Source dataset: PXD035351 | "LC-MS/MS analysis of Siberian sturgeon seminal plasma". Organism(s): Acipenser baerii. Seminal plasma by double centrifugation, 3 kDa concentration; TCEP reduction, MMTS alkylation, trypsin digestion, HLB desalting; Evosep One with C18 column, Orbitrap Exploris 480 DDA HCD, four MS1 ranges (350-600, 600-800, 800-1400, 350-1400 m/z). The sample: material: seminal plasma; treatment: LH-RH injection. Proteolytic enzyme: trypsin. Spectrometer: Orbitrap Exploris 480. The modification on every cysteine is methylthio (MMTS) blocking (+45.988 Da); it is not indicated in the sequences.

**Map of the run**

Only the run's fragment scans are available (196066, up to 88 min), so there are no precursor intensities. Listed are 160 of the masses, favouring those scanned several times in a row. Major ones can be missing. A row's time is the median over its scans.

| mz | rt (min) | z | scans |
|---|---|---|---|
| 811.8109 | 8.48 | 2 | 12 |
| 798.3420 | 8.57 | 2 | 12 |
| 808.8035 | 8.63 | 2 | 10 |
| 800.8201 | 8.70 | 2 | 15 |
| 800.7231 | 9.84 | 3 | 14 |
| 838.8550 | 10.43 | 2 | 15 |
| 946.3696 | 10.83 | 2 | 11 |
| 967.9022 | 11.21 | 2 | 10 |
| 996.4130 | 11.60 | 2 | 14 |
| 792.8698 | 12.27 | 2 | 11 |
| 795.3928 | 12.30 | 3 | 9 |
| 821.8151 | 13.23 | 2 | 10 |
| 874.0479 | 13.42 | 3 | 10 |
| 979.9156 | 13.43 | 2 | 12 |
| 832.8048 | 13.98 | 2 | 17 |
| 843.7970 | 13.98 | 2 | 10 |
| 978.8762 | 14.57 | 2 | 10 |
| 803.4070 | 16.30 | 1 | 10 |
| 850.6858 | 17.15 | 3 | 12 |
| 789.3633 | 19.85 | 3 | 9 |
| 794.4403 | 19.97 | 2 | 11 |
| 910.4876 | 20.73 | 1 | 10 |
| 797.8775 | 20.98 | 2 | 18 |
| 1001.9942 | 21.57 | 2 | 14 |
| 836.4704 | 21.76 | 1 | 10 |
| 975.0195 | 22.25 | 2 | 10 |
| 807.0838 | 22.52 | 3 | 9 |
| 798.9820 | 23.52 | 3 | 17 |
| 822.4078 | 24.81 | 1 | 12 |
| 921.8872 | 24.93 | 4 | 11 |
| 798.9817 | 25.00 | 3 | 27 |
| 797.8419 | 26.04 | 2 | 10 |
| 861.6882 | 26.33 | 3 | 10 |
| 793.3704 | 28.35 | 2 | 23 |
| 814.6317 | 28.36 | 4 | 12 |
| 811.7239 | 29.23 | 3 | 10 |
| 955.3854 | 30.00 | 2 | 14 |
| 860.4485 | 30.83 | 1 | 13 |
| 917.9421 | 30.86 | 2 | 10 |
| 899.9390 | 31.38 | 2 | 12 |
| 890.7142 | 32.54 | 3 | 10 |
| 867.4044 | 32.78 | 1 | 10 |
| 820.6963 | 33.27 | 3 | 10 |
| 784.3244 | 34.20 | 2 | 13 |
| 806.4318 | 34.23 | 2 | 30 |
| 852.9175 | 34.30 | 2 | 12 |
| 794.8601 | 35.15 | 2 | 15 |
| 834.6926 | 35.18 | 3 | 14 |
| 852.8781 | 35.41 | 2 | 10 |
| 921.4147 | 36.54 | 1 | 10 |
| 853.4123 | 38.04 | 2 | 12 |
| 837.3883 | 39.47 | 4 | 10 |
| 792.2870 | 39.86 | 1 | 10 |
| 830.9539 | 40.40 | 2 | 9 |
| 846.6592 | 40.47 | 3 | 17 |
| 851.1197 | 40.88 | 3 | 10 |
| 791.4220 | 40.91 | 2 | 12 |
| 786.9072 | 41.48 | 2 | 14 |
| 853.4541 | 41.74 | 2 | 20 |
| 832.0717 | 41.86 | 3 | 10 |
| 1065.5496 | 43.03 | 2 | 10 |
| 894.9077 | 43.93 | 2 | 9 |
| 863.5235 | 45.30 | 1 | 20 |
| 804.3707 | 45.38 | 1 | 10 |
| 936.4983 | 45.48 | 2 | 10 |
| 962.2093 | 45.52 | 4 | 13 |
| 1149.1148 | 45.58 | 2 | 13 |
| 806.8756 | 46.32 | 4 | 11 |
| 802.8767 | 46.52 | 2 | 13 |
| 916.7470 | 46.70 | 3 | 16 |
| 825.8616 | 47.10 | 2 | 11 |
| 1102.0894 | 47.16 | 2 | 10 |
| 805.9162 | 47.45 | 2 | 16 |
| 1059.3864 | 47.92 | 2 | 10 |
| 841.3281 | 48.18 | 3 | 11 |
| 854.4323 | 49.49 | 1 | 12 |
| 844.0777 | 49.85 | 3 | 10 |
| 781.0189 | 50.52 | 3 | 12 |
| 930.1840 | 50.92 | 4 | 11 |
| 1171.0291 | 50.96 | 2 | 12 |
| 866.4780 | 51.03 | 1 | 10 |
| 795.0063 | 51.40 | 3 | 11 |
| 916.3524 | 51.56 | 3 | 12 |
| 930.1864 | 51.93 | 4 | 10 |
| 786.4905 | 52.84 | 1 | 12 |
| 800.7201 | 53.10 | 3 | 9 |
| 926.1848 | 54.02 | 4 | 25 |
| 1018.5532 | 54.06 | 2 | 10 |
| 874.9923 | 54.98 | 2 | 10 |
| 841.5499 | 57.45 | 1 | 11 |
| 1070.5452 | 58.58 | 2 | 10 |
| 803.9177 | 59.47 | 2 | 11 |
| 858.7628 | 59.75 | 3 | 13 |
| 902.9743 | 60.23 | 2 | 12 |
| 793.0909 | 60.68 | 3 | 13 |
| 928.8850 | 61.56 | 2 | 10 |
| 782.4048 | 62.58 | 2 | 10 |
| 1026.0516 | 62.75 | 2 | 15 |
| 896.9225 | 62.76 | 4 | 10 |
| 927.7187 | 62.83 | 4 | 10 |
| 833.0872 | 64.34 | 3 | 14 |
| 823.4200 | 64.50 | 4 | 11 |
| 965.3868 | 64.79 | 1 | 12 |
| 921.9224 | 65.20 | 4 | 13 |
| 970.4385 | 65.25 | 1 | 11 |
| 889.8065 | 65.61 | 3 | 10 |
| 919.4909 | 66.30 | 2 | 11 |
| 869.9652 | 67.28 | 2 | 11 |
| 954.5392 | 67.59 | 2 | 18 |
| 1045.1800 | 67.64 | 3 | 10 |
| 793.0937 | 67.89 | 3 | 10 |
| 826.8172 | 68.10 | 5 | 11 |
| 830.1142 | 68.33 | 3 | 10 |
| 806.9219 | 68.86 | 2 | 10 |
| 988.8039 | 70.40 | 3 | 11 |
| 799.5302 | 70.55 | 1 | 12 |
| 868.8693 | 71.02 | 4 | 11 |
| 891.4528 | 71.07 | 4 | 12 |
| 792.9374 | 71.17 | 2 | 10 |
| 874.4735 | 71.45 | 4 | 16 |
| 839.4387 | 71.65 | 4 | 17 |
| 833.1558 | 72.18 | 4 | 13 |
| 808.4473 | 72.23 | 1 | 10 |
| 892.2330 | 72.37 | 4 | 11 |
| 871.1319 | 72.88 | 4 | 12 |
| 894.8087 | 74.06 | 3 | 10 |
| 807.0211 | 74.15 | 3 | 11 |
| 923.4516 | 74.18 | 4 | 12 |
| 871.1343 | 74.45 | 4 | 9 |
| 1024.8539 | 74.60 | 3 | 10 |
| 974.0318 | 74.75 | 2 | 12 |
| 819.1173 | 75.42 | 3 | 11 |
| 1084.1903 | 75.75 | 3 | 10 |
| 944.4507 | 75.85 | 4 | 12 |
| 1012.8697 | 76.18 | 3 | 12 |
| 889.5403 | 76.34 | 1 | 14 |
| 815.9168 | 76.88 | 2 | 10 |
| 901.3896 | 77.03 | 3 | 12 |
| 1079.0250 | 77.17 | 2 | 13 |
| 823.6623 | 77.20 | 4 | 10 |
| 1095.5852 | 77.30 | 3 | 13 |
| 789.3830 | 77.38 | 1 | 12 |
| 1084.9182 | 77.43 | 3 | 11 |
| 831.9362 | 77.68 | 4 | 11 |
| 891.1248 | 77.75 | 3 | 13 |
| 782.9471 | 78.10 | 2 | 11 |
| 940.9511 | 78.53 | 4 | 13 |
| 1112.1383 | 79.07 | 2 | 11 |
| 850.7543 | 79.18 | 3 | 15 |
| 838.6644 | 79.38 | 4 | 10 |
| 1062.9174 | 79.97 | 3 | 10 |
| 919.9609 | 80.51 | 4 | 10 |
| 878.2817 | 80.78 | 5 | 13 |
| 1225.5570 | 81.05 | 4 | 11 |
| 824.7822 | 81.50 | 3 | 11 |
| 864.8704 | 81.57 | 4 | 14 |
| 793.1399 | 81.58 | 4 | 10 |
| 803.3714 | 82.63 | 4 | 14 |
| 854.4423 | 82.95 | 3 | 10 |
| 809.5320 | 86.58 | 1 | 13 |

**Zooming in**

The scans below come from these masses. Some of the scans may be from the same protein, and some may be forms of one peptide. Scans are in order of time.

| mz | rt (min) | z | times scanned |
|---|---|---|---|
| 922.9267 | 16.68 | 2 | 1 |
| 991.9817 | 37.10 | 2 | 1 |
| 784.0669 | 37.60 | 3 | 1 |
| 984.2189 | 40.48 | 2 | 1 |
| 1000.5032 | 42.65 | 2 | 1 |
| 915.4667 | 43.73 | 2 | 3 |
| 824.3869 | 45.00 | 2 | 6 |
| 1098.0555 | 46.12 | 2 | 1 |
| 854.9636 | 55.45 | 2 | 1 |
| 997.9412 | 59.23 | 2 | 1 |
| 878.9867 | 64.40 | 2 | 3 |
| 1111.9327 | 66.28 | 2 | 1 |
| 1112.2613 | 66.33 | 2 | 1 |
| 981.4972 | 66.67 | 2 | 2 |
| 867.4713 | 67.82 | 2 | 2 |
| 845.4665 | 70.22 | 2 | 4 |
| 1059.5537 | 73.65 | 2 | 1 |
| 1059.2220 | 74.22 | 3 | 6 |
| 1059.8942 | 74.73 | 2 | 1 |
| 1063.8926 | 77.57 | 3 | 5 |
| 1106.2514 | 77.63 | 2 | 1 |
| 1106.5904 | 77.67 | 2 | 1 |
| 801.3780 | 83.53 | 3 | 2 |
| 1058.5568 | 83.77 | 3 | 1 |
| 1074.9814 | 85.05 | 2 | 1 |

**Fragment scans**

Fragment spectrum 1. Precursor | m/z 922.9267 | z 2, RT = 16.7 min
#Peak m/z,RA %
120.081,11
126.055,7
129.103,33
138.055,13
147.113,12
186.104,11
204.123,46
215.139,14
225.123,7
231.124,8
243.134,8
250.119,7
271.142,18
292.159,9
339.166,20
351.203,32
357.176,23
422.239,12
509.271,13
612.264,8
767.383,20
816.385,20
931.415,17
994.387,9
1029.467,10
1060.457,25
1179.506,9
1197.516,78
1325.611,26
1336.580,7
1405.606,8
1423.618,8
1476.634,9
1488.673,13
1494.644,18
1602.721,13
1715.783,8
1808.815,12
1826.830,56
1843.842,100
Best candidate: ELNYKHEDGSYSAFGK, firm
Source protein: Alpha-2-macroglobulin-like protein 1 isoform X1 (A2ML1, A0AAD8CDQ7, Acipenser oxyrinchus)
Matched peaks: {"imm(F)": 120.081, "y1-H2O": 129.103, "y1": 147.113, "a2": 215.139, "b2-H2O": 225.123, "b2": 243.134, "b3-H2O": 339.166, "y3": 351.203, "b3": 357.176, "y4": 422.239, "y5": 509.271, "b6-H2O": 767.383, "y8": 816.385, "y9": 931.415, "b8": 1029.467, "y10": 1060.457, "y11-H2O": 1179.506, "y11": 1197.516, "y12": 1325.611, "b11": 1336.580, "b12-H2O": 1405.606, "b12": 1423.618, "b13-H2O": 1476.634, "y13": 1488.673, "b13": 1494.644, "y14": 1602.721}

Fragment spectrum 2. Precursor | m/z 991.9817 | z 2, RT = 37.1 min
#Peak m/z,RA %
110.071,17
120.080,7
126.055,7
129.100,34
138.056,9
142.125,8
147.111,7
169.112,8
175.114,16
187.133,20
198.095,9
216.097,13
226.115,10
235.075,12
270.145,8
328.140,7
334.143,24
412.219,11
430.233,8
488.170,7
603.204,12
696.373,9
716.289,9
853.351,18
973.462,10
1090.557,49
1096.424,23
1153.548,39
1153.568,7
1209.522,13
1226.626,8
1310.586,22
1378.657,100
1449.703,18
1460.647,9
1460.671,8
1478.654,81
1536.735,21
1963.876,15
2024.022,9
Best candidate: M(+15.99)SVLSAPQPSASDLSYASR, good
Source protein: a variant or close relative of Alpha-2-macroglobulin-like protein 1 isoform X1 (A2ML1, A0AAD8CDQ7, Acipenser oxyrinchus)
Matched peaks: {"b2": 235.075, "b3-CH4SO": 270.145, "b3": 334.143, "y6": 696.373, "y11": 1153.548, "y13": 1378.657, "y14": 1449.703, "y15": 1536.735}

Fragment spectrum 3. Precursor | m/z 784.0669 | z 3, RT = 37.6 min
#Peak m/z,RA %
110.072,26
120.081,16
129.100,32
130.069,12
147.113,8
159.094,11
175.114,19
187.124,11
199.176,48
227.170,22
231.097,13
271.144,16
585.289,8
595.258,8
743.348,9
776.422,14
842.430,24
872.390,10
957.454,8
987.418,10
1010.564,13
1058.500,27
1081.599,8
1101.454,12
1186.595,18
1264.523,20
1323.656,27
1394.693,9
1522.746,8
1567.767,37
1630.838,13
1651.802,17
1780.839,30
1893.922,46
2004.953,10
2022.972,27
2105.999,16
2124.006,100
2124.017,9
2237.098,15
Best candidate: LLTELEEQAHKTDGSLHWSR, firm
Source protein: Alpha-2-macroglobulin-like protein 1 isoform X1 (A2ML1, A0AAD8CDQ7, Acipenser oxyrinchus)
Matched peaks: {"imm(H)": 110.072, "imm(W)": 159.094, "internal TE": 231.097, "y4": 585.289, "y7": 842.430, "y8": 957.454, "y9": 1058.500, "y10": 1186.595, "y11": 1323.656, "y12": 1394.693, "y13": 1522.746, "y14": 1651.802, "y15": 1780.839, "y16": 1893.922, "y17-H2O": 2004.953, "y17": 2022.972, "y18-H2O": 2105.999, "y18": 2124.006, "y19": 2237.098}

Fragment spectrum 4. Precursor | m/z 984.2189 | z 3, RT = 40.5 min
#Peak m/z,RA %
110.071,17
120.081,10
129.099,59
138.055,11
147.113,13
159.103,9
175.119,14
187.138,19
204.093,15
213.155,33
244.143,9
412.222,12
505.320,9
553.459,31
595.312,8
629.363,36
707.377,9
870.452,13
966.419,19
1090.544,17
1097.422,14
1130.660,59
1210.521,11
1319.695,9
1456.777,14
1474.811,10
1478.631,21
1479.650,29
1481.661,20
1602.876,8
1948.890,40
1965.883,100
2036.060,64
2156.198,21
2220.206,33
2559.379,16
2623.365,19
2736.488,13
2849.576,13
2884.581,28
Best candidate: VLISSTKPLM(+15.99)FIQTDKPIYKPGQTVK picked at isotope +2, good or VLISSTKP(+15.99)LMFIQTDKPIYKPGQTVK picked at isotope +2, speculative
These differ only in where the modification sits.
Source protein: Alpha-2-macroglobulin-like protein 1 isoform X1 (A2ML1, A0AAD8CDQ7, Acipenser oxyrinchus)
Matched peaks (first sequence): {"imm(F)": 120.081, "y1": 147.113, "y6": 629.363, "y10": 1130.660, "b13": 1474.811, "y14": 1602.876, "y19-CH4SO": 2156.198, "y19": 2220.206, "y23": 2623.365, "y24": 2736.488, "y25": 2849.576}

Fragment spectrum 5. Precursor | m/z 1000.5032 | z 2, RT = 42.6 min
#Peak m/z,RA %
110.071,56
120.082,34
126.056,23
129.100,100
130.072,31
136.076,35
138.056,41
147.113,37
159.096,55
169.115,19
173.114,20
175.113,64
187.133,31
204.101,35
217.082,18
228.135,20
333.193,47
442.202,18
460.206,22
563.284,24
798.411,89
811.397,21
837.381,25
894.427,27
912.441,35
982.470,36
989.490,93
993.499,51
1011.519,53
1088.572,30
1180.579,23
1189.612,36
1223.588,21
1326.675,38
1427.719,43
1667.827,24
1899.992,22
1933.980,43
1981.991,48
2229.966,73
Best candidate: SGSVEITHTVPDTITEWK, firm
Source protein: Alpha-2-macroglobulin-like protein 1 isoform X1 (A2ML1, A0AAD8CDQ7, Acipenser oxyrinchus)
Matched peaks: {"imm(H)": 110.071, "y1": 147.113, "a3": 204.101, "internal DT": 217.082, "y2": 333.193, "b5-H2O": 442.202, "b5": 460.206, "y4": 563.284, "b8": 811.397, "b9-H2O": 894.427, "b9": 912.441, "y8": 989.490, "b10-H2O": 993.499, "b10": 1011.519, "y9": 1088.572, "y10": 1189.612, "b12": 1223.588, "y11": 1326.675, "y12": 1427.719, "b16": 1667.827}

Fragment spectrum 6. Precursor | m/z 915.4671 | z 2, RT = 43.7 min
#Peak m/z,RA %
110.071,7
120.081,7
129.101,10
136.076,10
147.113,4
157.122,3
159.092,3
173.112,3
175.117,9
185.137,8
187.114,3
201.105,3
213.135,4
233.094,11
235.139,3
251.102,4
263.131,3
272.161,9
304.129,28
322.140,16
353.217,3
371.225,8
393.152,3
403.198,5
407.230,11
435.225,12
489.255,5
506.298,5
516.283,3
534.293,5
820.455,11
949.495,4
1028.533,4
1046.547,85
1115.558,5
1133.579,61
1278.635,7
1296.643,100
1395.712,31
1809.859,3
Best candidate: YSALVYSPEGSSTLTVR, firm
Source protein: Alpha-2-macroglobulin-like protein 1 isoform X1 (A2ML1, A0AAD8CDQ7, Acipenser oxyrinchus)
Matched peaks: {"imm(Y)": 136.076, "y1": 175.117, "b2-H2O": 233.094, "b2": 251.102, "internal SAL": 272.161, "b3-H2O": 304.129, "b3": 322.140, "a4": 407.230, "b4": 435.225, "a5": 506.298, "b5-H2O": 516.283, "b5": 534.293, "y8": 820.455, "y9": 949.495, "y10-H2O": 1028.533, "y10": 1046.547, "y11": 1133.579, "y12-H2O": 1278.635, "y12": 1296.643, "y13": 1395.712}

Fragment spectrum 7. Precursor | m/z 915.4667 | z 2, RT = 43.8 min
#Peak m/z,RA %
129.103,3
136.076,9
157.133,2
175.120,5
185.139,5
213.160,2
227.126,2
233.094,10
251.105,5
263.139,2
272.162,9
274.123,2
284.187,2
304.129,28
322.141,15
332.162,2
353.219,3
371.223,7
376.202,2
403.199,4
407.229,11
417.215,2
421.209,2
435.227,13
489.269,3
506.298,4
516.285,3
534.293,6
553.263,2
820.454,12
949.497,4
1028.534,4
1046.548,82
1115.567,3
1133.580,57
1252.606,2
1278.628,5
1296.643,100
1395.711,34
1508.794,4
Same precursor as scan 6 and at about the same time. Shared peaks include scan 6's b5, y1, y8, y9, y10, y11, y12 and y13.
Best candidate: YSALVYSPEGSSTLTVR, firm
Source protein: Alpha-2-macroglobulin-like protein 1 isoform X1 (A2ML1, A0AAD8CDQ7, Acipenser oxyrinchus)
Matched peaks: {"imm(Y)": 136.076, "y1": 175.120, "internal LV": 213.160, "b2-H2O": 233.094, "b2": 251.105, "internal VY": 263.139, "internal SAL": 272.162, "b3-H2O": 304.129, "b3": 322.141, "a4": 407.229, "b4-H2O": 417.215, "b4": 435.227, "a5": 506.298, "b5-H2O": 516.285, "b5": 534.293, "y8": 820.454, "y9": 949.497, "y10-H2O": 1028.534, "y10": 1046.548, "y11-H2O": 1115.567, "y11": 1133.580, "y12-H2O": 1278.628, "y12": 1296.643, "y13": 1395.711, "y14": 1508.794}

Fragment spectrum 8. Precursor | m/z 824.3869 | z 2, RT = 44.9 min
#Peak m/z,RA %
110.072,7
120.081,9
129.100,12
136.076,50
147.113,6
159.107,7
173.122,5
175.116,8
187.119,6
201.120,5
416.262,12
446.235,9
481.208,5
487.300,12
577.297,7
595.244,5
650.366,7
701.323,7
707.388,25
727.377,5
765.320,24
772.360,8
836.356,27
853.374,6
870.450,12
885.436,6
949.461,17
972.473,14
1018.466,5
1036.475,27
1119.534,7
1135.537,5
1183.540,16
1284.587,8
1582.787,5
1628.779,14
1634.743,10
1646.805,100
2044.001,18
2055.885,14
Best candidate: LSYTFSLAGEQEM(+15.99)R, firm
Source protein: Alpha-2-macroglobulin-like protein 1 isoform X1 (A2ML1, A0AAD8CDQ7, Acipenser oxyrinchus)
Matched peaks: {"imm(F)": 120.081, "imm(Y)": 136.076, "y1": 175.116, "b2": 201.120, "y6-CH4SO": 701.323, "y6": 765.320, "y7-CH4SO": 772.360, "y7": 836.356, "y8-CH4SO": 885.436, "y9-CH4SO": 972.473, "y9-H2O": 1018.466, "y9": 1036.475, "y10": 1183.540, "y11": 1284.587}

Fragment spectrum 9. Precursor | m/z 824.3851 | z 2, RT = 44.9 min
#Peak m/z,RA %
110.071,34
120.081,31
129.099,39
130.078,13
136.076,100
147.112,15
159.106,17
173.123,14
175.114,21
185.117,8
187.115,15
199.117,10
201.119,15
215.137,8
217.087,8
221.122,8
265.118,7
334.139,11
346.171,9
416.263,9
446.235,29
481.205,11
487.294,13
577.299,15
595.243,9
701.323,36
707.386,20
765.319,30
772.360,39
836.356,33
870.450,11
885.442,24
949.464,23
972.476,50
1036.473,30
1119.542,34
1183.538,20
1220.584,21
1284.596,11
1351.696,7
The same precursor as scan 8 and at about the same time. The peaks in common include that scan's y6, y7, y9, y10 and y11.
Best candidate: LSYTFSLAGEQEM(+15.99)R, good
Source protein: Alpha-2-macroglobulin-like protein 1 isoform X1 (A2ML1, A0AAD8CDQ7, Acipenser oxyrinchus)
Matched peaks: {"imm(F)": 120.081, "imm(Y)": 136.076, "y6-CH4SO": 701.323, "y6": 765.319, "y7-CH4SO": 772.360, "y7": 836.356, "y8-CH4SO": 885.442, "y9-CH4SO": 972.476, "y9": 1036.473, "y10-CH4SO": 1119.542, "y10": 1183.538, "y11-CH4SO": 1220.584, "y11": 1284.596}

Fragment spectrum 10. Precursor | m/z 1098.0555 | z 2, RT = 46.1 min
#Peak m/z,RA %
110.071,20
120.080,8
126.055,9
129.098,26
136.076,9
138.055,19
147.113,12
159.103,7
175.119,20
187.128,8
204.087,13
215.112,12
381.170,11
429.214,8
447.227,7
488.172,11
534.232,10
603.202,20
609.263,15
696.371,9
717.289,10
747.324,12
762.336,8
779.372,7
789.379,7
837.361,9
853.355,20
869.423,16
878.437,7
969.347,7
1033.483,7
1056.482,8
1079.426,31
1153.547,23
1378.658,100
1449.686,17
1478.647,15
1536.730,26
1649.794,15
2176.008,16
Compared with scan 2, the neutral mass is about 212.15 Da heavier. Shared peaks include that scan's y6, y11, y13, y14 and y15. Shifted by that mass: that scan's b2 to 447.227 (b4 here).
Best candidate: VLM(+15.99)SVLSAPQPSASDLSYASR, good
Source protein: a variant or close relative of Alpha-2-macroglobulin-like protein 1 isoform X1 (A2ML1, A0AAD8CDQ7, Acipenser oxyrinchus)
Matched peaks: {"imm(Y)": 136.076, "y1": 175.119, "b4-H2O": 429.214, "b4": 447.227, "y6": 696.371, "y10": 1056.482, "y11": 1153.547, "y13": 1378.658, "y14": 1449.686, "y15": 1536.730, "y16": 1649.794}

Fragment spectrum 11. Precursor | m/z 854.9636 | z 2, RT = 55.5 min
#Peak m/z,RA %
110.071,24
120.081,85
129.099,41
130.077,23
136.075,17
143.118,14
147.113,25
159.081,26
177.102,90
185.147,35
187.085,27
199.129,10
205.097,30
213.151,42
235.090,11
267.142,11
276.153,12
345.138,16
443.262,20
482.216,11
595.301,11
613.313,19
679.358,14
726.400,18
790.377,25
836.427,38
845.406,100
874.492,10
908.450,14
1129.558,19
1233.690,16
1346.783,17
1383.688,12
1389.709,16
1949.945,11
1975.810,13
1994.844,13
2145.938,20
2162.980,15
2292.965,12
Best candidate: VLISSTKPLM(+15.99)FIQTD, fair
Source protein: Alpha-2-macroglobulin-like protein 1 isoform X1 (A2ML1, A0AAD8CDQ7, Acipenser oxyrinchus), if the peptide is right
Matched peaks: {"imm(F)": 120.081, "y2": 235.090, "y3-H2O": 345.138, "b11": 1233.690, "b12": 1346.783, "y12": 1383.688}

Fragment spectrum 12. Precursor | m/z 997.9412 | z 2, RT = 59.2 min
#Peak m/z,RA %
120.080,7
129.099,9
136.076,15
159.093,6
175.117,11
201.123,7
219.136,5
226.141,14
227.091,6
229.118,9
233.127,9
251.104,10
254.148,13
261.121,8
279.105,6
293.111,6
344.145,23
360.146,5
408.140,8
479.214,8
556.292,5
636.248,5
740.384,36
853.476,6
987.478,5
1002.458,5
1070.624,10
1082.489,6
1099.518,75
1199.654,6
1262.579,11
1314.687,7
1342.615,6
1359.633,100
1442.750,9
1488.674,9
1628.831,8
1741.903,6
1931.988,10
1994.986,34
Best candidate: VEDYEPYPCLPSPFHR, firm
Source protein: Alpha-2-macroglobulin-like protein 1 isoform X1 (A2ML1, A0AAD8CDQ7, Acipenser oxyrinchus)
Matched peaks: {"imm(F)": 120.080, "imm(Y)": 136.076, "y1": 175.117, "a2": 201.123, "b2": 229.118, "internal PY-CO": 233.127, "internal PY": 261.121, "internal YE": 293.111, "b3": 344.145, "internal EDY": 408.140, "y4": 556.292, "b5": 636.248, "y6": 740.384, "y7": 853.476, "y8": 1002.458, "y9-NH3": 1082.489, "y9": 1099.518, "y10": 1262.579, "y11-NH3": 1342.615, "y11": 1359.633, "y12": 1488.674}

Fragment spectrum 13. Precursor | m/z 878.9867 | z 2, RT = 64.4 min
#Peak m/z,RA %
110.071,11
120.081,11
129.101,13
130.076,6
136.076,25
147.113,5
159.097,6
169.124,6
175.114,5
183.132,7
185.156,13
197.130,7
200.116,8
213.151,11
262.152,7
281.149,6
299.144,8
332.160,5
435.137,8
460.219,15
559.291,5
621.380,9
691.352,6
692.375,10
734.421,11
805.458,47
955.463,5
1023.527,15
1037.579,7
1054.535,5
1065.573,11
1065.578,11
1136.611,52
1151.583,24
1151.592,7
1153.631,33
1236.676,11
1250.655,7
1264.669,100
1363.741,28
Best candidate: LPVSSHLAPYAQVLVY, good
Source protein: Alpha-2-macroglobulin-like protein 1 isoform X1 (A2ML1, A0AAD8CDQ7, Acipenser oxyrinchus)
Matched peaks: {"imm(H)": 110.071, "imm(Y)": 136.076, "internal PV": 197.130, "y2": 281.149, "internal APY": 332.160, "internal PYAQ": 460.219, "internal PYAQV": 559.291, "b7": 734.421, "b8": 805.458, "a10": 1037.579, "b10": 1065.573, "b11": 1136.611, "a12": 1236.676, "b12": 1264.669, "b13": 1363.741}

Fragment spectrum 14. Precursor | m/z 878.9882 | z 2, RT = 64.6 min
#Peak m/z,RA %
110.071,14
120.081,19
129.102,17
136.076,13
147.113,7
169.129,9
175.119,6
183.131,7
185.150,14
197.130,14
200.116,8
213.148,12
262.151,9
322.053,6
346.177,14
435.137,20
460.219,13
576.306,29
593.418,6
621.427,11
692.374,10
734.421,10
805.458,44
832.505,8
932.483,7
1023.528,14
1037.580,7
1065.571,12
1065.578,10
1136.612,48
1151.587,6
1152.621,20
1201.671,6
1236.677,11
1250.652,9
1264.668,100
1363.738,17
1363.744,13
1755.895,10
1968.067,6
Same precursor as scan 13 and at about the same time. Recurring here: that scan's b7, b8, b10, b11, b12 and b13.
Best candidate: LPVSSHLAPYAQVLVY, fair
Source protein: Alpha-2-macroglobulin-like protein 1 isoform X1 (A2ML1, A0AAD8CDQ7, Acipenser oxyrinchus), if the peptide is right
Matched peaks: {"imm(H)": 110.071, "imm(Y)": 136.076, "internal PV": 197.130, "internal PYAQ": 460.219, "b7": 734.421, "b8": 805.458, "a10": 1037.580, "b10": 1065.571, "b11": 1136.612, "a12": 1236.677, "b12": 1264.668, "b13": 1363.738}

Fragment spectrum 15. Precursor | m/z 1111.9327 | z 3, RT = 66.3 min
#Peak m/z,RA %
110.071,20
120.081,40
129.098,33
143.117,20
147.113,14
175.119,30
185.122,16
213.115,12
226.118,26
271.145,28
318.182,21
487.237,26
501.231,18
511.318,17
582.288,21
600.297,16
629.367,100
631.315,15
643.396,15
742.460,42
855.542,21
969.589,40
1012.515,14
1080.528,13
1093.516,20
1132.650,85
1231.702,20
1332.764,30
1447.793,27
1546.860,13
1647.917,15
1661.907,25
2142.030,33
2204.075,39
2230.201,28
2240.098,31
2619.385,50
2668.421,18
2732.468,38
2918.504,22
Best candidate: AVDQSVILM(+15.99)EPDKELTVDTVYNLLPTQKR picked at isotope +2, firm
Source protein: Alpha-2-macroglobulin-like protein 1 isoform X1 (A2ML1, A0AAD8CDQ7, Acipenser oxyrinchus)
Matched peaks: {"a2": 143.117, "y1": 175.119, "b5": 501.231, "b6-H2O": 582.288, "b6": 600.297, "y5": 629.367, "y6": 742.460, "y7": 855.542, "y8": 969.589, "y9": 1132.650, "y10": 1231.702, "y11": 1332.764, "y12": 1447.793, "y13": 1546.860, "y14": 1647.917, "y19": 2230.201, "y22": 2619.385, "y23": 2732.468, "y25": 2918.504}

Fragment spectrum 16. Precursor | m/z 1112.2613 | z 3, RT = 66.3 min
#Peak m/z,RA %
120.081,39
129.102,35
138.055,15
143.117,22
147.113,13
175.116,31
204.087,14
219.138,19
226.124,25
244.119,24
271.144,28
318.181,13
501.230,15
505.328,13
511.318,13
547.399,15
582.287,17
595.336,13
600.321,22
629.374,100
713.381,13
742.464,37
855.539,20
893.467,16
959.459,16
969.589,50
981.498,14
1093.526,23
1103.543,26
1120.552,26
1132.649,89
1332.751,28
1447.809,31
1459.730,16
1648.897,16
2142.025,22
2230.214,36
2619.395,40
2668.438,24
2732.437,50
Best candidate: AVDQSVILM(+15.99)EPDKELTVDTVYNLLPTQKR picked at isotope +3, good
Source protein: Alpha-2-macroglobulin-like protein 1 isoform X1 (A2ML1, A0AAD8CDQ7, Acipenser oxyrinchus)
Matched peaks: {"a2": 143.117, "y1": 175.116, "b5": 501.230, "b6-H2O": 582.287, "y5": 629.374, "b7": 713.381, "y6": 742.464, "y7": 855.539, "b16²⁺": 893.467, "y8": 969.589, "y9": 1132.649, "y11": 1332.751, "y12": 1447.809, "y19": 2230.214, "y22": 2619.395, "y23": 2732.437}

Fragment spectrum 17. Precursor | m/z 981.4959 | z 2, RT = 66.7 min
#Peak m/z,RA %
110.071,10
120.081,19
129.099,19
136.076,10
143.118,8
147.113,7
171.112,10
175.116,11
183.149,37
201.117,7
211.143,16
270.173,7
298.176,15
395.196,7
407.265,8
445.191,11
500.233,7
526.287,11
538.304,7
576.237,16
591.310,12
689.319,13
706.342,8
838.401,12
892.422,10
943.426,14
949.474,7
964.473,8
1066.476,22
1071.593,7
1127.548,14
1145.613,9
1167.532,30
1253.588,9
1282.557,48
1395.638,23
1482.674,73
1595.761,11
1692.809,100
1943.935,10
Best candidate: GLVPISLDTSSWDTESVR, firm
Source protein: Alpha-2-macroglobulin-like protein 1 isoform X1 (A2ML1, A0AAD8CDQ7, Acipenser oxyrinchus)
Matched peaks: {"a2": 143.118, "b2": 171.112, "y1": 175.116, "internal PI-CO": 183.149, "internal PI": 211.143, "internal PIS": 298.176, "internal PISLD": 526.287, "y5": 591.310, "y6-NH3": 689.319, "y6": 706.342, "y15-NH3²⁺": 838.401, "y7": 892.422, "y9": 1066.476, "y10": 1167.532, "y11": 1282.557, "y12": 1395.638, "y13": 1482.674, "y14": 1595.761, "y15": 1692.809}

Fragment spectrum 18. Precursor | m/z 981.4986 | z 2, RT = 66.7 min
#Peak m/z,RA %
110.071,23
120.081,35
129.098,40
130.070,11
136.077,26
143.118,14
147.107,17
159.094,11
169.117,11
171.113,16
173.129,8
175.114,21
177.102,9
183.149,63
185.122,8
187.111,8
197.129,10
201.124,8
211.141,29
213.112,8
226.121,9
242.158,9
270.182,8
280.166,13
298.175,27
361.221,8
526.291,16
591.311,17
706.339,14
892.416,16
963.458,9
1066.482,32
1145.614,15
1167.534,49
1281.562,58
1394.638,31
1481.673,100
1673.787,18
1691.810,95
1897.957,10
Same precursor as scan 17 and at about the same time. Recurring here: that scan's b2, y5, y6, y7, y9 and y10.
Best candidate: GLVPISLDTSSWDTESVR, good
Source protein: Alpha-2-macroglobulin-like protein 1 isoform X1 (A2ML1, A0AAD8CDQ7, Acipenser oxyrinchus)
Matched peaks: {"a2": 143.118, "imm(W)": 159.094, "b2": 171.113, "b3": 270.182, "y3": 361.221, "y5": 591.311, "y6": 706.339, "y7": 892.416, "y9": 1066.482, "y10": 1167.534}

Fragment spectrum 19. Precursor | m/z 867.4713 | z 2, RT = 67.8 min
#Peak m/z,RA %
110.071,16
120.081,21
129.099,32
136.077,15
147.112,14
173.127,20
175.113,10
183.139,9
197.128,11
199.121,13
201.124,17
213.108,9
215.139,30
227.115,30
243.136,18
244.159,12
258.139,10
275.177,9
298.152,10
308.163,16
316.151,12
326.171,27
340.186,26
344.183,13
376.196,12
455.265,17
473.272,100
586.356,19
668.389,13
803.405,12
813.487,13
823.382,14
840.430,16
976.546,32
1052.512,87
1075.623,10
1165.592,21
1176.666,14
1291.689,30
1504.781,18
Best candidate: ELTVDTVYNLLPTQK, firm
Source protein: Alpha-2-macroglobulin-like protein 1 isoform X1 (A2ML1, A0AAD8CDQ7, Acipenser oxyrinchus)
Matched peaks: {"imm(Y)": 136.077, "y1": 147.112, "internal TV": 201.124, "a2": 215.139, "b2": 243.136, "internal TVD": 316.151, "b3-H2O": 326.171, "b3": 344.183, "y4-H2O": 455.265, "y4": 473.272, "y5": 586.356, "y7": 813.487, "y8": 976.546, "y9": 1075.623, "y10": 1176.666, "y11": 1291.689}

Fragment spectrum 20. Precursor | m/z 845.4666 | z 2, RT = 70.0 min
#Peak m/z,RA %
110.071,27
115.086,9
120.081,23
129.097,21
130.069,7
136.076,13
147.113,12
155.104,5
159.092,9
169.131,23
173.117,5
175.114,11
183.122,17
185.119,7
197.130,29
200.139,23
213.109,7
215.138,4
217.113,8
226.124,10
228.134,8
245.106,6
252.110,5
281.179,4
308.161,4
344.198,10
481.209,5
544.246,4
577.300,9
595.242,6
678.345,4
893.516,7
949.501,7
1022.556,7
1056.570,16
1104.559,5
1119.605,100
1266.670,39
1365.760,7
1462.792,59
Best candidate: QVPVFPEETIVYLR, good
Source protein: Alpha-2-macroglobulin-like protein 1 isoform X1 (A2ML1, A0AAD8CDQ7, Acipenser oxyrinchus)
Matched peaks: {"imm(F)": 120.081, "imm(Y)": 136.076, "internal VP": 197.130, "a2": 200.139, "internal TI": 215.138, "b2": 228.134, "b3-NH3": 308.161, "internal PVF": 344.198, "y7": 893.516, "y8": 1022.556, "y9": 1119.605, "y10": 1266.670, "y11": 1365.760, "y12": 1462.792}

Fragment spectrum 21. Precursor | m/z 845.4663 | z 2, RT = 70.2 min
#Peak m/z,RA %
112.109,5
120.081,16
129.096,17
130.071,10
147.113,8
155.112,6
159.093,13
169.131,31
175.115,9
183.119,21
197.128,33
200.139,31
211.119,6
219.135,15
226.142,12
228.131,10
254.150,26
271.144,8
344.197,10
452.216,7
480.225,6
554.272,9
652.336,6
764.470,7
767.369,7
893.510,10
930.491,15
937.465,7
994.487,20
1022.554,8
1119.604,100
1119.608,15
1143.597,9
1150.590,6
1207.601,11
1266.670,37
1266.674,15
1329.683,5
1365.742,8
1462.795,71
Same precursor as scan 20 and at about the same time. Recurring here: scan 20's b2, y7, y8, y9, y10, y11 and y12.
Best candidate: QVPVFPEETIVYLR, firm
Source protein: Alpha-2-macroglobulin-like protein 1 isoform X1 (A2ML1, A0AAD8CDQ7, Acipenser oxyrinchus)
Matched peaks: {"imm(F)": 120.081, "internal VP": 197.128, "a2": 200.139, "b2": 228.131, "internal PVF": 344.197, "y6": 764.470, "y7": 893.510, "y8": 1022.554, "y9": 1119.604, "y10": 1266.674, "y11": 1365.742, "y12": 1462.795}

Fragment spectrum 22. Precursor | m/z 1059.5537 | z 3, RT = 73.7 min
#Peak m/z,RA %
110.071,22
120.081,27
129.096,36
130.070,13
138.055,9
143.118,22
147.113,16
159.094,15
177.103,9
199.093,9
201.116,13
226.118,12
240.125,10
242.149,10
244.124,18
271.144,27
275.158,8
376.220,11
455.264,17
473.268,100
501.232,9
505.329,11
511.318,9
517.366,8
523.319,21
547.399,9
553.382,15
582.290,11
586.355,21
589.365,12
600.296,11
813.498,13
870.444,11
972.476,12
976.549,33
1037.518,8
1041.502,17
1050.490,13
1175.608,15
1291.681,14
Best candidate: AVDQSVILM(+15.99)EPDKELTVDTVYNLLPTQK picked at isotope +1, fair or AVDQSVILMEP(+15.99)DKELTVDTVYNLLPTQK picked at isotope +1, speculative
These differ only in where the modification sits.
Source protein: Alpha-2-macroglobulin-like protein 1 isoform X1 (A2ML1, A0AAD8CDQ7, Acipenser oxyrinchus)
Matched peaks (first sequence): {"a2": 143.118, "y1": 147.113, "y3": 376.220, "y4-H2O": 455.264, "y4": 473.268, "b5": 501.232, "b6-H2O": 582.290, "y5": 586.355, "b6": 600.296, "y7": 813.498, "y8": 976.549, "y20²⁺": 1175.608, "y11": 1291.681}

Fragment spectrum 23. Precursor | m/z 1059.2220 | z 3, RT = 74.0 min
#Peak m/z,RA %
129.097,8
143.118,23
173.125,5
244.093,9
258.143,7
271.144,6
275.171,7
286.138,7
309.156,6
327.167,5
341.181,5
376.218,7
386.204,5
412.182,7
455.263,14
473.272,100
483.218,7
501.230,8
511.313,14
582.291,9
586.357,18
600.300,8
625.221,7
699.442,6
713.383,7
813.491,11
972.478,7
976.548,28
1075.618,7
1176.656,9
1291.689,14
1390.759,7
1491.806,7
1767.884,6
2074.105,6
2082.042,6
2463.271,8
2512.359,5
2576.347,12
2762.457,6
Against scan 19, this peptide measures about 1441.72 Da heavier. Recurring here: scan 19's y4, y5, y7, y8, y9, y10 and y11.
Best candidate: AVDQSVILM(+15.99)EPDKELTVDTVYNLLPTQK, fair
Source protein: Alpha-2-macroglobulin-like protein 1 isoform X1 (A2ML1, A0AAD8CDQ7, Acipenser oxyrinchus), if the peptide is right
Matched peaks: {"a2": 143.118, "internal DQ": 244.093, "a3": 258.143, "y2": 275.171, "b3": 286.138, "internal PTQ-H2O": 309.156, "internal PTQ": 327.167, "internal PDK": 341.181, "y3": 376.218, "y4-H2O": 455.263, "y4": 473.272, "b5-H2O": 483.218, "b5": 501.230, "b6-H2O": 582.291, "y5": 586.357, "b6": 600.300, "y6": 699.442, "b7": 713.383, "y7": 813.491, "y8": 976.548, "y9": 1075.618, "y10": 1176.656, "y11": 1291.689, "y12": 1390.759, "y13": 1491.806, "b16-H2O": 1767.884, "y18": 2074.105, "y21": 2463.271, "y22-CH4SO": 2512.359, "y22": 2576.347, "y24": 2762.457}

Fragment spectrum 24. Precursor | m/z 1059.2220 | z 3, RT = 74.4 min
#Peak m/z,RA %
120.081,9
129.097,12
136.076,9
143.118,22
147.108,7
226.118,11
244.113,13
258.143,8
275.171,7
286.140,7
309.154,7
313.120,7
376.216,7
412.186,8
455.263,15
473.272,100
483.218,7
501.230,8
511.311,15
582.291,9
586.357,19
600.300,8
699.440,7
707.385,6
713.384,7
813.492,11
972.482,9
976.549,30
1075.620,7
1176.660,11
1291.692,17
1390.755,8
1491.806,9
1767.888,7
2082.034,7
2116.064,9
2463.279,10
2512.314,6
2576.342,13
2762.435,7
Compared with scan 19, the neutral mass is about 1441.72 Da heavier. The peaks in common include scan 19's y4, y5, y7, y8, y9, y10 and y11.
Best candidate: AVDQSVILM(+15.99)EPDKELTVDTVYNLLPTQK, fair or AVDQSVILMEP(+15.99)DKELTVDTVYNLLPTQK, speculative
These differ only in where the modification sits.
Source protein: Alpha-2-macroglobulin-like protein 1 isoform X1 (A2ML1, A0AAD8CDQ7, Acipenser oxyrinchus), if the peptide is right
Matched peaks (first sequence): {"imm(Y)": 136.076, "a2": 143.118, "a3": 258.143, "y2": 275.171, "b3": 286.140, "y3": 376.216, "y4-H2O": 455.263, "y4": 473.272, "b5-H2O": 483.218, "b5": 501.230, "b6-H2O": 582.291, "y5": 586.357, "b6": 600.300, "y6": 699.440, "b7": 713.384, "y7": 813.492, "y8": 976.549, "y9": 1075.620, "y10": 1176.660, "y11": 1291.692, "y12": 1390.755, "y13": 1491.806, "b16-H2O": 1767.888, "y21": 2463.279, "y22": 2576.342, "y24": 2762.435}

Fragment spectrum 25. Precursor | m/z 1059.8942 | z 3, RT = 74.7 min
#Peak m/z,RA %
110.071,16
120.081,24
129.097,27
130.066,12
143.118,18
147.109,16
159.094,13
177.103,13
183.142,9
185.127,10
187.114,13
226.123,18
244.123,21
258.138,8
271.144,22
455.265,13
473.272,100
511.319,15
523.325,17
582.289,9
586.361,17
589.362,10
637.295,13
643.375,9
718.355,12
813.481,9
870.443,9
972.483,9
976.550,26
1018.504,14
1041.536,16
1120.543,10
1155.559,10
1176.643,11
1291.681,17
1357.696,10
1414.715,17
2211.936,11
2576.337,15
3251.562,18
Best candidate: AVDQSVILM(+15.99)EPDKELTVDTVYNLLPTQK picked at isotope +2, good or AVDQSVILMEP(+15.99)DKELTVDTVYNLLPTQK picked at isotope +2, speculative
These differ only in where the modification sits.
Source protein: Alpha-2-macroglobulin-like protein 1 isoform X1 (A2ML1, A0AAD8CDQ7, Acipenser oxyrinchus)
Matched peaks (first sequence): {"a2": 143.118, "y4-H2O": 455.265, "y4": 473.272, "b6-H2O": 582.289, "y5": 586.361, "y7": 813.481, "y8": 976.550, "y10": 1176.643, "y11": 1291.681, "y22": 2576.337}

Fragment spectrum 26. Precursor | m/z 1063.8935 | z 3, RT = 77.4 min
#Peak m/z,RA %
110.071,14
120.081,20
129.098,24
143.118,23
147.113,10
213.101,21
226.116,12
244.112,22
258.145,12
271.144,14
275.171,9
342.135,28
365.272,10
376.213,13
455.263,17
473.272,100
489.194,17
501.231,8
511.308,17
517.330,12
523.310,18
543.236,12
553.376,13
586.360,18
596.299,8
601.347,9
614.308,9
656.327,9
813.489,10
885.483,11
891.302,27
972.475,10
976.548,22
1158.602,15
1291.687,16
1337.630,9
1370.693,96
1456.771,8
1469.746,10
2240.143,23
Best candidate: no confident match

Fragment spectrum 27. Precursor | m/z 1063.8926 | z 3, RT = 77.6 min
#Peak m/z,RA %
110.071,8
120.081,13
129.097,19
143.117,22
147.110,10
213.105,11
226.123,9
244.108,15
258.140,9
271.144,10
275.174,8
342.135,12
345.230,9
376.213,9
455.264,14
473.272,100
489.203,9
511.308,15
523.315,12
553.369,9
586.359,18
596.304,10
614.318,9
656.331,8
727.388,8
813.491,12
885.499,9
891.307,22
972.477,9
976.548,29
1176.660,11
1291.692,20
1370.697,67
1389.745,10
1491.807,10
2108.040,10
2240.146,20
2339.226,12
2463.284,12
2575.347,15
Best candidate: no confident match

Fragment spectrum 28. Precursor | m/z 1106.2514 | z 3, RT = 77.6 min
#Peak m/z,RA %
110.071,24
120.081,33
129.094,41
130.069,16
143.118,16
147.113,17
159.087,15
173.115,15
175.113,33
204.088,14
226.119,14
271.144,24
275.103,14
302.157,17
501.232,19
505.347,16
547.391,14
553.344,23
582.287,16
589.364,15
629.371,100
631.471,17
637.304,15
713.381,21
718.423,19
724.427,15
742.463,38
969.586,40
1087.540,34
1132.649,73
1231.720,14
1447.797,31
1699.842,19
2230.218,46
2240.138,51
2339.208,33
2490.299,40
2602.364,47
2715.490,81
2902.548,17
Best candidate: AVDQSVILMEPDKELTVDTVYNLLPTQKR picked at isotope +1, good
Source protein: Alpha-2-macroglobulin-like protein 1 isoform X1 (A2ML1, A0AAD8CDQ7, Acipenser oxyrinchus)
Matched peaks: {"a2": 143.118, "b5": 501.232, "b6-H2O": 582.287, "y5": 629.371, "b7": 713.381, "y6": 742.463, "y8": 969.586, "y9": 1132.649, "y10": 1231.720, "y12": 1447.797, "y19": 2230.218, "y21": 2490.299, "y25": 2902.548}

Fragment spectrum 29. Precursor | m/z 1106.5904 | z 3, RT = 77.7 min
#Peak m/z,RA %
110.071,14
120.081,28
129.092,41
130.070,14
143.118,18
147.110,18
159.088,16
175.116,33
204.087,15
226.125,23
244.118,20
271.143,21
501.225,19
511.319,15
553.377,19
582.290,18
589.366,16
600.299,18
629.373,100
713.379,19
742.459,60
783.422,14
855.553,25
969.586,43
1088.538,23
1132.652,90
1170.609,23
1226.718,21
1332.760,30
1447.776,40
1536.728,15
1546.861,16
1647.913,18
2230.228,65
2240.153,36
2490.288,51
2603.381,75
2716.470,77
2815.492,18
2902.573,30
Best candidate: AVDQSVILMEPDKELTVDTVYNLLPTQKR picked at isotope +2, firm
Source protein: Alpha-2-macroglobulin-like protein 1 isoform X1 (A2ML1, A0AAD8CDQ7, Acipenser oxyrinchus)
Matched peaks: {"a2": 143.118, "y1": 175.116, "b5": 501.225, "b6-H2O": 582.290, "b6": 600.299, "y5": 629.373, "b7": 713.379, "y6": 742.459, "y7": 855.553, "y8": 969.586, "y9": 1132.652, "y11": 1332.760, "y12": 1447.776, "y13": 1546.861, "y14": 1647.913, "y19": 2230.228, "y21": 2490.288, "y22": 2603.381, "y23": 2716.470, "y24": 2815.492, "y25": 2902.573}

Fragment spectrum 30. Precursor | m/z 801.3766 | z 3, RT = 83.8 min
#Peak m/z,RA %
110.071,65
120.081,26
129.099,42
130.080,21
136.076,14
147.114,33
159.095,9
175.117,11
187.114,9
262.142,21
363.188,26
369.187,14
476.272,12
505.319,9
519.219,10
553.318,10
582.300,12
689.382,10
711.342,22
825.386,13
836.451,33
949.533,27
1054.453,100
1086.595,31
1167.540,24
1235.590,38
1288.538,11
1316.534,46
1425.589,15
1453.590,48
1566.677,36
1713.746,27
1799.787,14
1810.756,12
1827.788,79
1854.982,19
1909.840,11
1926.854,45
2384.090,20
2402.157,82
Best candidate: RPDNVENNDICHLFNVLTDK, firm
Source protein: Alpha-2-macroglobulin-like protein 1 isoform X1 (A2ML1, A0AAD8CDQ7, Acipenser oxyrinchus)
Matched peaks: {"imm(H)": 110.071, "imm(F)": 120.081, "y1": 147.114, "y2": 262.142, "y3": 363.188, "b3": 369.187, "y4": 476.272, "b9-NH3²⁺": 519.219, "b5": 582.300, "y6": 689.382, "b6": 711.342, "b7": 825.386, "y7": 836.451, "y8": 949.533, "b9": 1054.453, "y9": 1086.595, "b10": 1167.540, "y10": 1235.590, "a11": 1288.538, "b11": 1316.534, "a12": 1425.589, "b12": 1453.590, "b13": 1566.677, "b14": 1713.746, "a15": 1799.787, "b15-NH3": 1810.756, "b15": 1827.788, "b16-NH3": 1909.840, "b16": 1926.854}

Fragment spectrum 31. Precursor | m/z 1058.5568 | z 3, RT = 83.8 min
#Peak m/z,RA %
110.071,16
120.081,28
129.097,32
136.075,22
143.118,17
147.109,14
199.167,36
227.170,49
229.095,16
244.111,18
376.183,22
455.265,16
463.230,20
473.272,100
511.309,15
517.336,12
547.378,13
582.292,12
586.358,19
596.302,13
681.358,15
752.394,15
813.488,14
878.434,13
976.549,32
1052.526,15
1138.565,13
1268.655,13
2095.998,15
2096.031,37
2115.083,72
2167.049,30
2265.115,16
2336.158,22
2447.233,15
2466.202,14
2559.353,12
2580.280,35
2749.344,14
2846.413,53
Best candidate: none found

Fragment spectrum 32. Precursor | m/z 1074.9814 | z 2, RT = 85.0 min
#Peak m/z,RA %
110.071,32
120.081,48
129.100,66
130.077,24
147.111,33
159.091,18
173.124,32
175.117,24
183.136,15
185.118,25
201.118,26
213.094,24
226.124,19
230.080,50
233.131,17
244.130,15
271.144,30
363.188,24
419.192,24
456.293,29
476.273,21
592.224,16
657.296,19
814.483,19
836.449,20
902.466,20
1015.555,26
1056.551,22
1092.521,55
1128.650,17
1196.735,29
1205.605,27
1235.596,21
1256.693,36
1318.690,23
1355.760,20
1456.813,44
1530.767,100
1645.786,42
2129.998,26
Relative to scan 30, this peptide measures about 253.16 Da lighter. The peaks in common include scan 30's y1, y3, y4, y7 and y10.
Best candidate: DNVENNDICHLFNVLTDK, good
Source protein: Alpha-2-macroglobulin-like protein 1 isoform X1 (A2ML1, A0AAD8CDQ7, Acipenser oxyrinchus)
Matched peaks: {"imm(H)": 110.071, "imm(F)": 120.081, "y1": 147.111, "b2": 230.080, "y2-H2O": 244.130, "y3": 363.188, "y4": 476.273, "y7": 836.449, "y10": 1235.596}

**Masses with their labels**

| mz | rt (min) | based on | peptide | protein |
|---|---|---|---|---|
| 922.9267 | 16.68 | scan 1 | ELNYKHEDGSYSAFGK | A2ML1 |
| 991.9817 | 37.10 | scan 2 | M(+15.99)SVLSAPQPSASDLSYASR | a variant or close relative of A2ML1 |
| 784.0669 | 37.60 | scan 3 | LLTELEEQAHKTDGSLHWSR | A2ML1 |
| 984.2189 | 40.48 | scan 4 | VLISSTKPLM(+15.99)FIQTDKPIYKPGQTVK picked at isotope +2 (site uncertain) | A2ML1 |
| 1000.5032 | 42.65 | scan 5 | SGSVEITHTVPDTITEWK | A2ML1 |
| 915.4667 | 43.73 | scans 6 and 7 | YSALVYSPEGSSTLTVR | A2ML1 |
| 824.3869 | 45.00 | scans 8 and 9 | LSYTFSLAGEQEM(+15.99)R | A2ML1 |
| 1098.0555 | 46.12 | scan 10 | VLM(+15.99)SVLSAPQPSASDLSYASR | a variant or close relative of A2ML1 |
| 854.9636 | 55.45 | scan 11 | VLISSTKPLM(+15.99)FIQTD (uncertain) | A2ML1, if the peptide is right |
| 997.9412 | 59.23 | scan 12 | VEDYEPYPCLPSPFHR | A2ML1 |
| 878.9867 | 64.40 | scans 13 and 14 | LPVSSHLAPYAQVLVY | A2ML1 |
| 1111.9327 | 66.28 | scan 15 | AVDQSVILM(+15.99)EPDKELTVDTVYNLLPTQKR picked at isotope +2 | A2ML1 |
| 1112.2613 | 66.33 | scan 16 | AVDQSVILM(+15.99)EPDKELTVDTVYNLLPTQKR picked at isotope +3 | A2ML1 |
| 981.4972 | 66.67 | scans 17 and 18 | GLVPISLDTSSWDTESVR | A2ML1 |
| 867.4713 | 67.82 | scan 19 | ELTVDTVYNLLPTQK | A2ML1 |
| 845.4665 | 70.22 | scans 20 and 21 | QVPVFPEETIVYLR | A2ML1 |
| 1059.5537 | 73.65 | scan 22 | AVDQSVILM(+15.99)EPDKELTVDTVYNLLPTQK picked at isotope +1 (site uncertain) | A2ML1 |
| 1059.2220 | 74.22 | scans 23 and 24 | AVDQSVILM(+15.99)EPDKELTVDTVYNLLPTQK (uncertain) | A2ML1, if the peptide is right |
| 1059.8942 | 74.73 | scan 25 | AVDQSVILM(+15.99)EPDKELTVDTVYNLLPTQK picked at isotope +2 (site uncertain) | A2ML1 |
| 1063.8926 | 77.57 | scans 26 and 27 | unassigned | - |
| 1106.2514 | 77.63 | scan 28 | AVDQSVILMEPDKELTVDTVYNLLPTQKR picked at isotope +1 | A2ML1 |
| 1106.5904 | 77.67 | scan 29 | AVDQSVILMEPDKELTVDTVYNLLPTQKR picked at isotope +2 | A2ML1 |
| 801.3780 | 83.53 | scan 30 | RPDNVENNDICHLFNVLTDK | A2ML1 |
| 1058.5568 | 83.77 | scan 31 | unassigned | - |
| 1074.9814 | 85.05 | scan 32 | DNVENNDICHLFNVLTDK | A2ML1 |

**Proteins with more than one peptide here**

- Scans 1, 2, 3, 4, 5, 6, 7, 8, 9, 10, 12, 13, 15, 16, 17, 18, 19, 20, 21, 22, 25, 28, 29, 30 and 32: 17 peptides of Alpha-2-macroglobulin-like protein 1 isoform X1 (A2ML1, A0AAD8CDQ7, Acipenser oxyrinchus) or of its close relatives. Scans 11, 14, 23 and 24 may belong here too.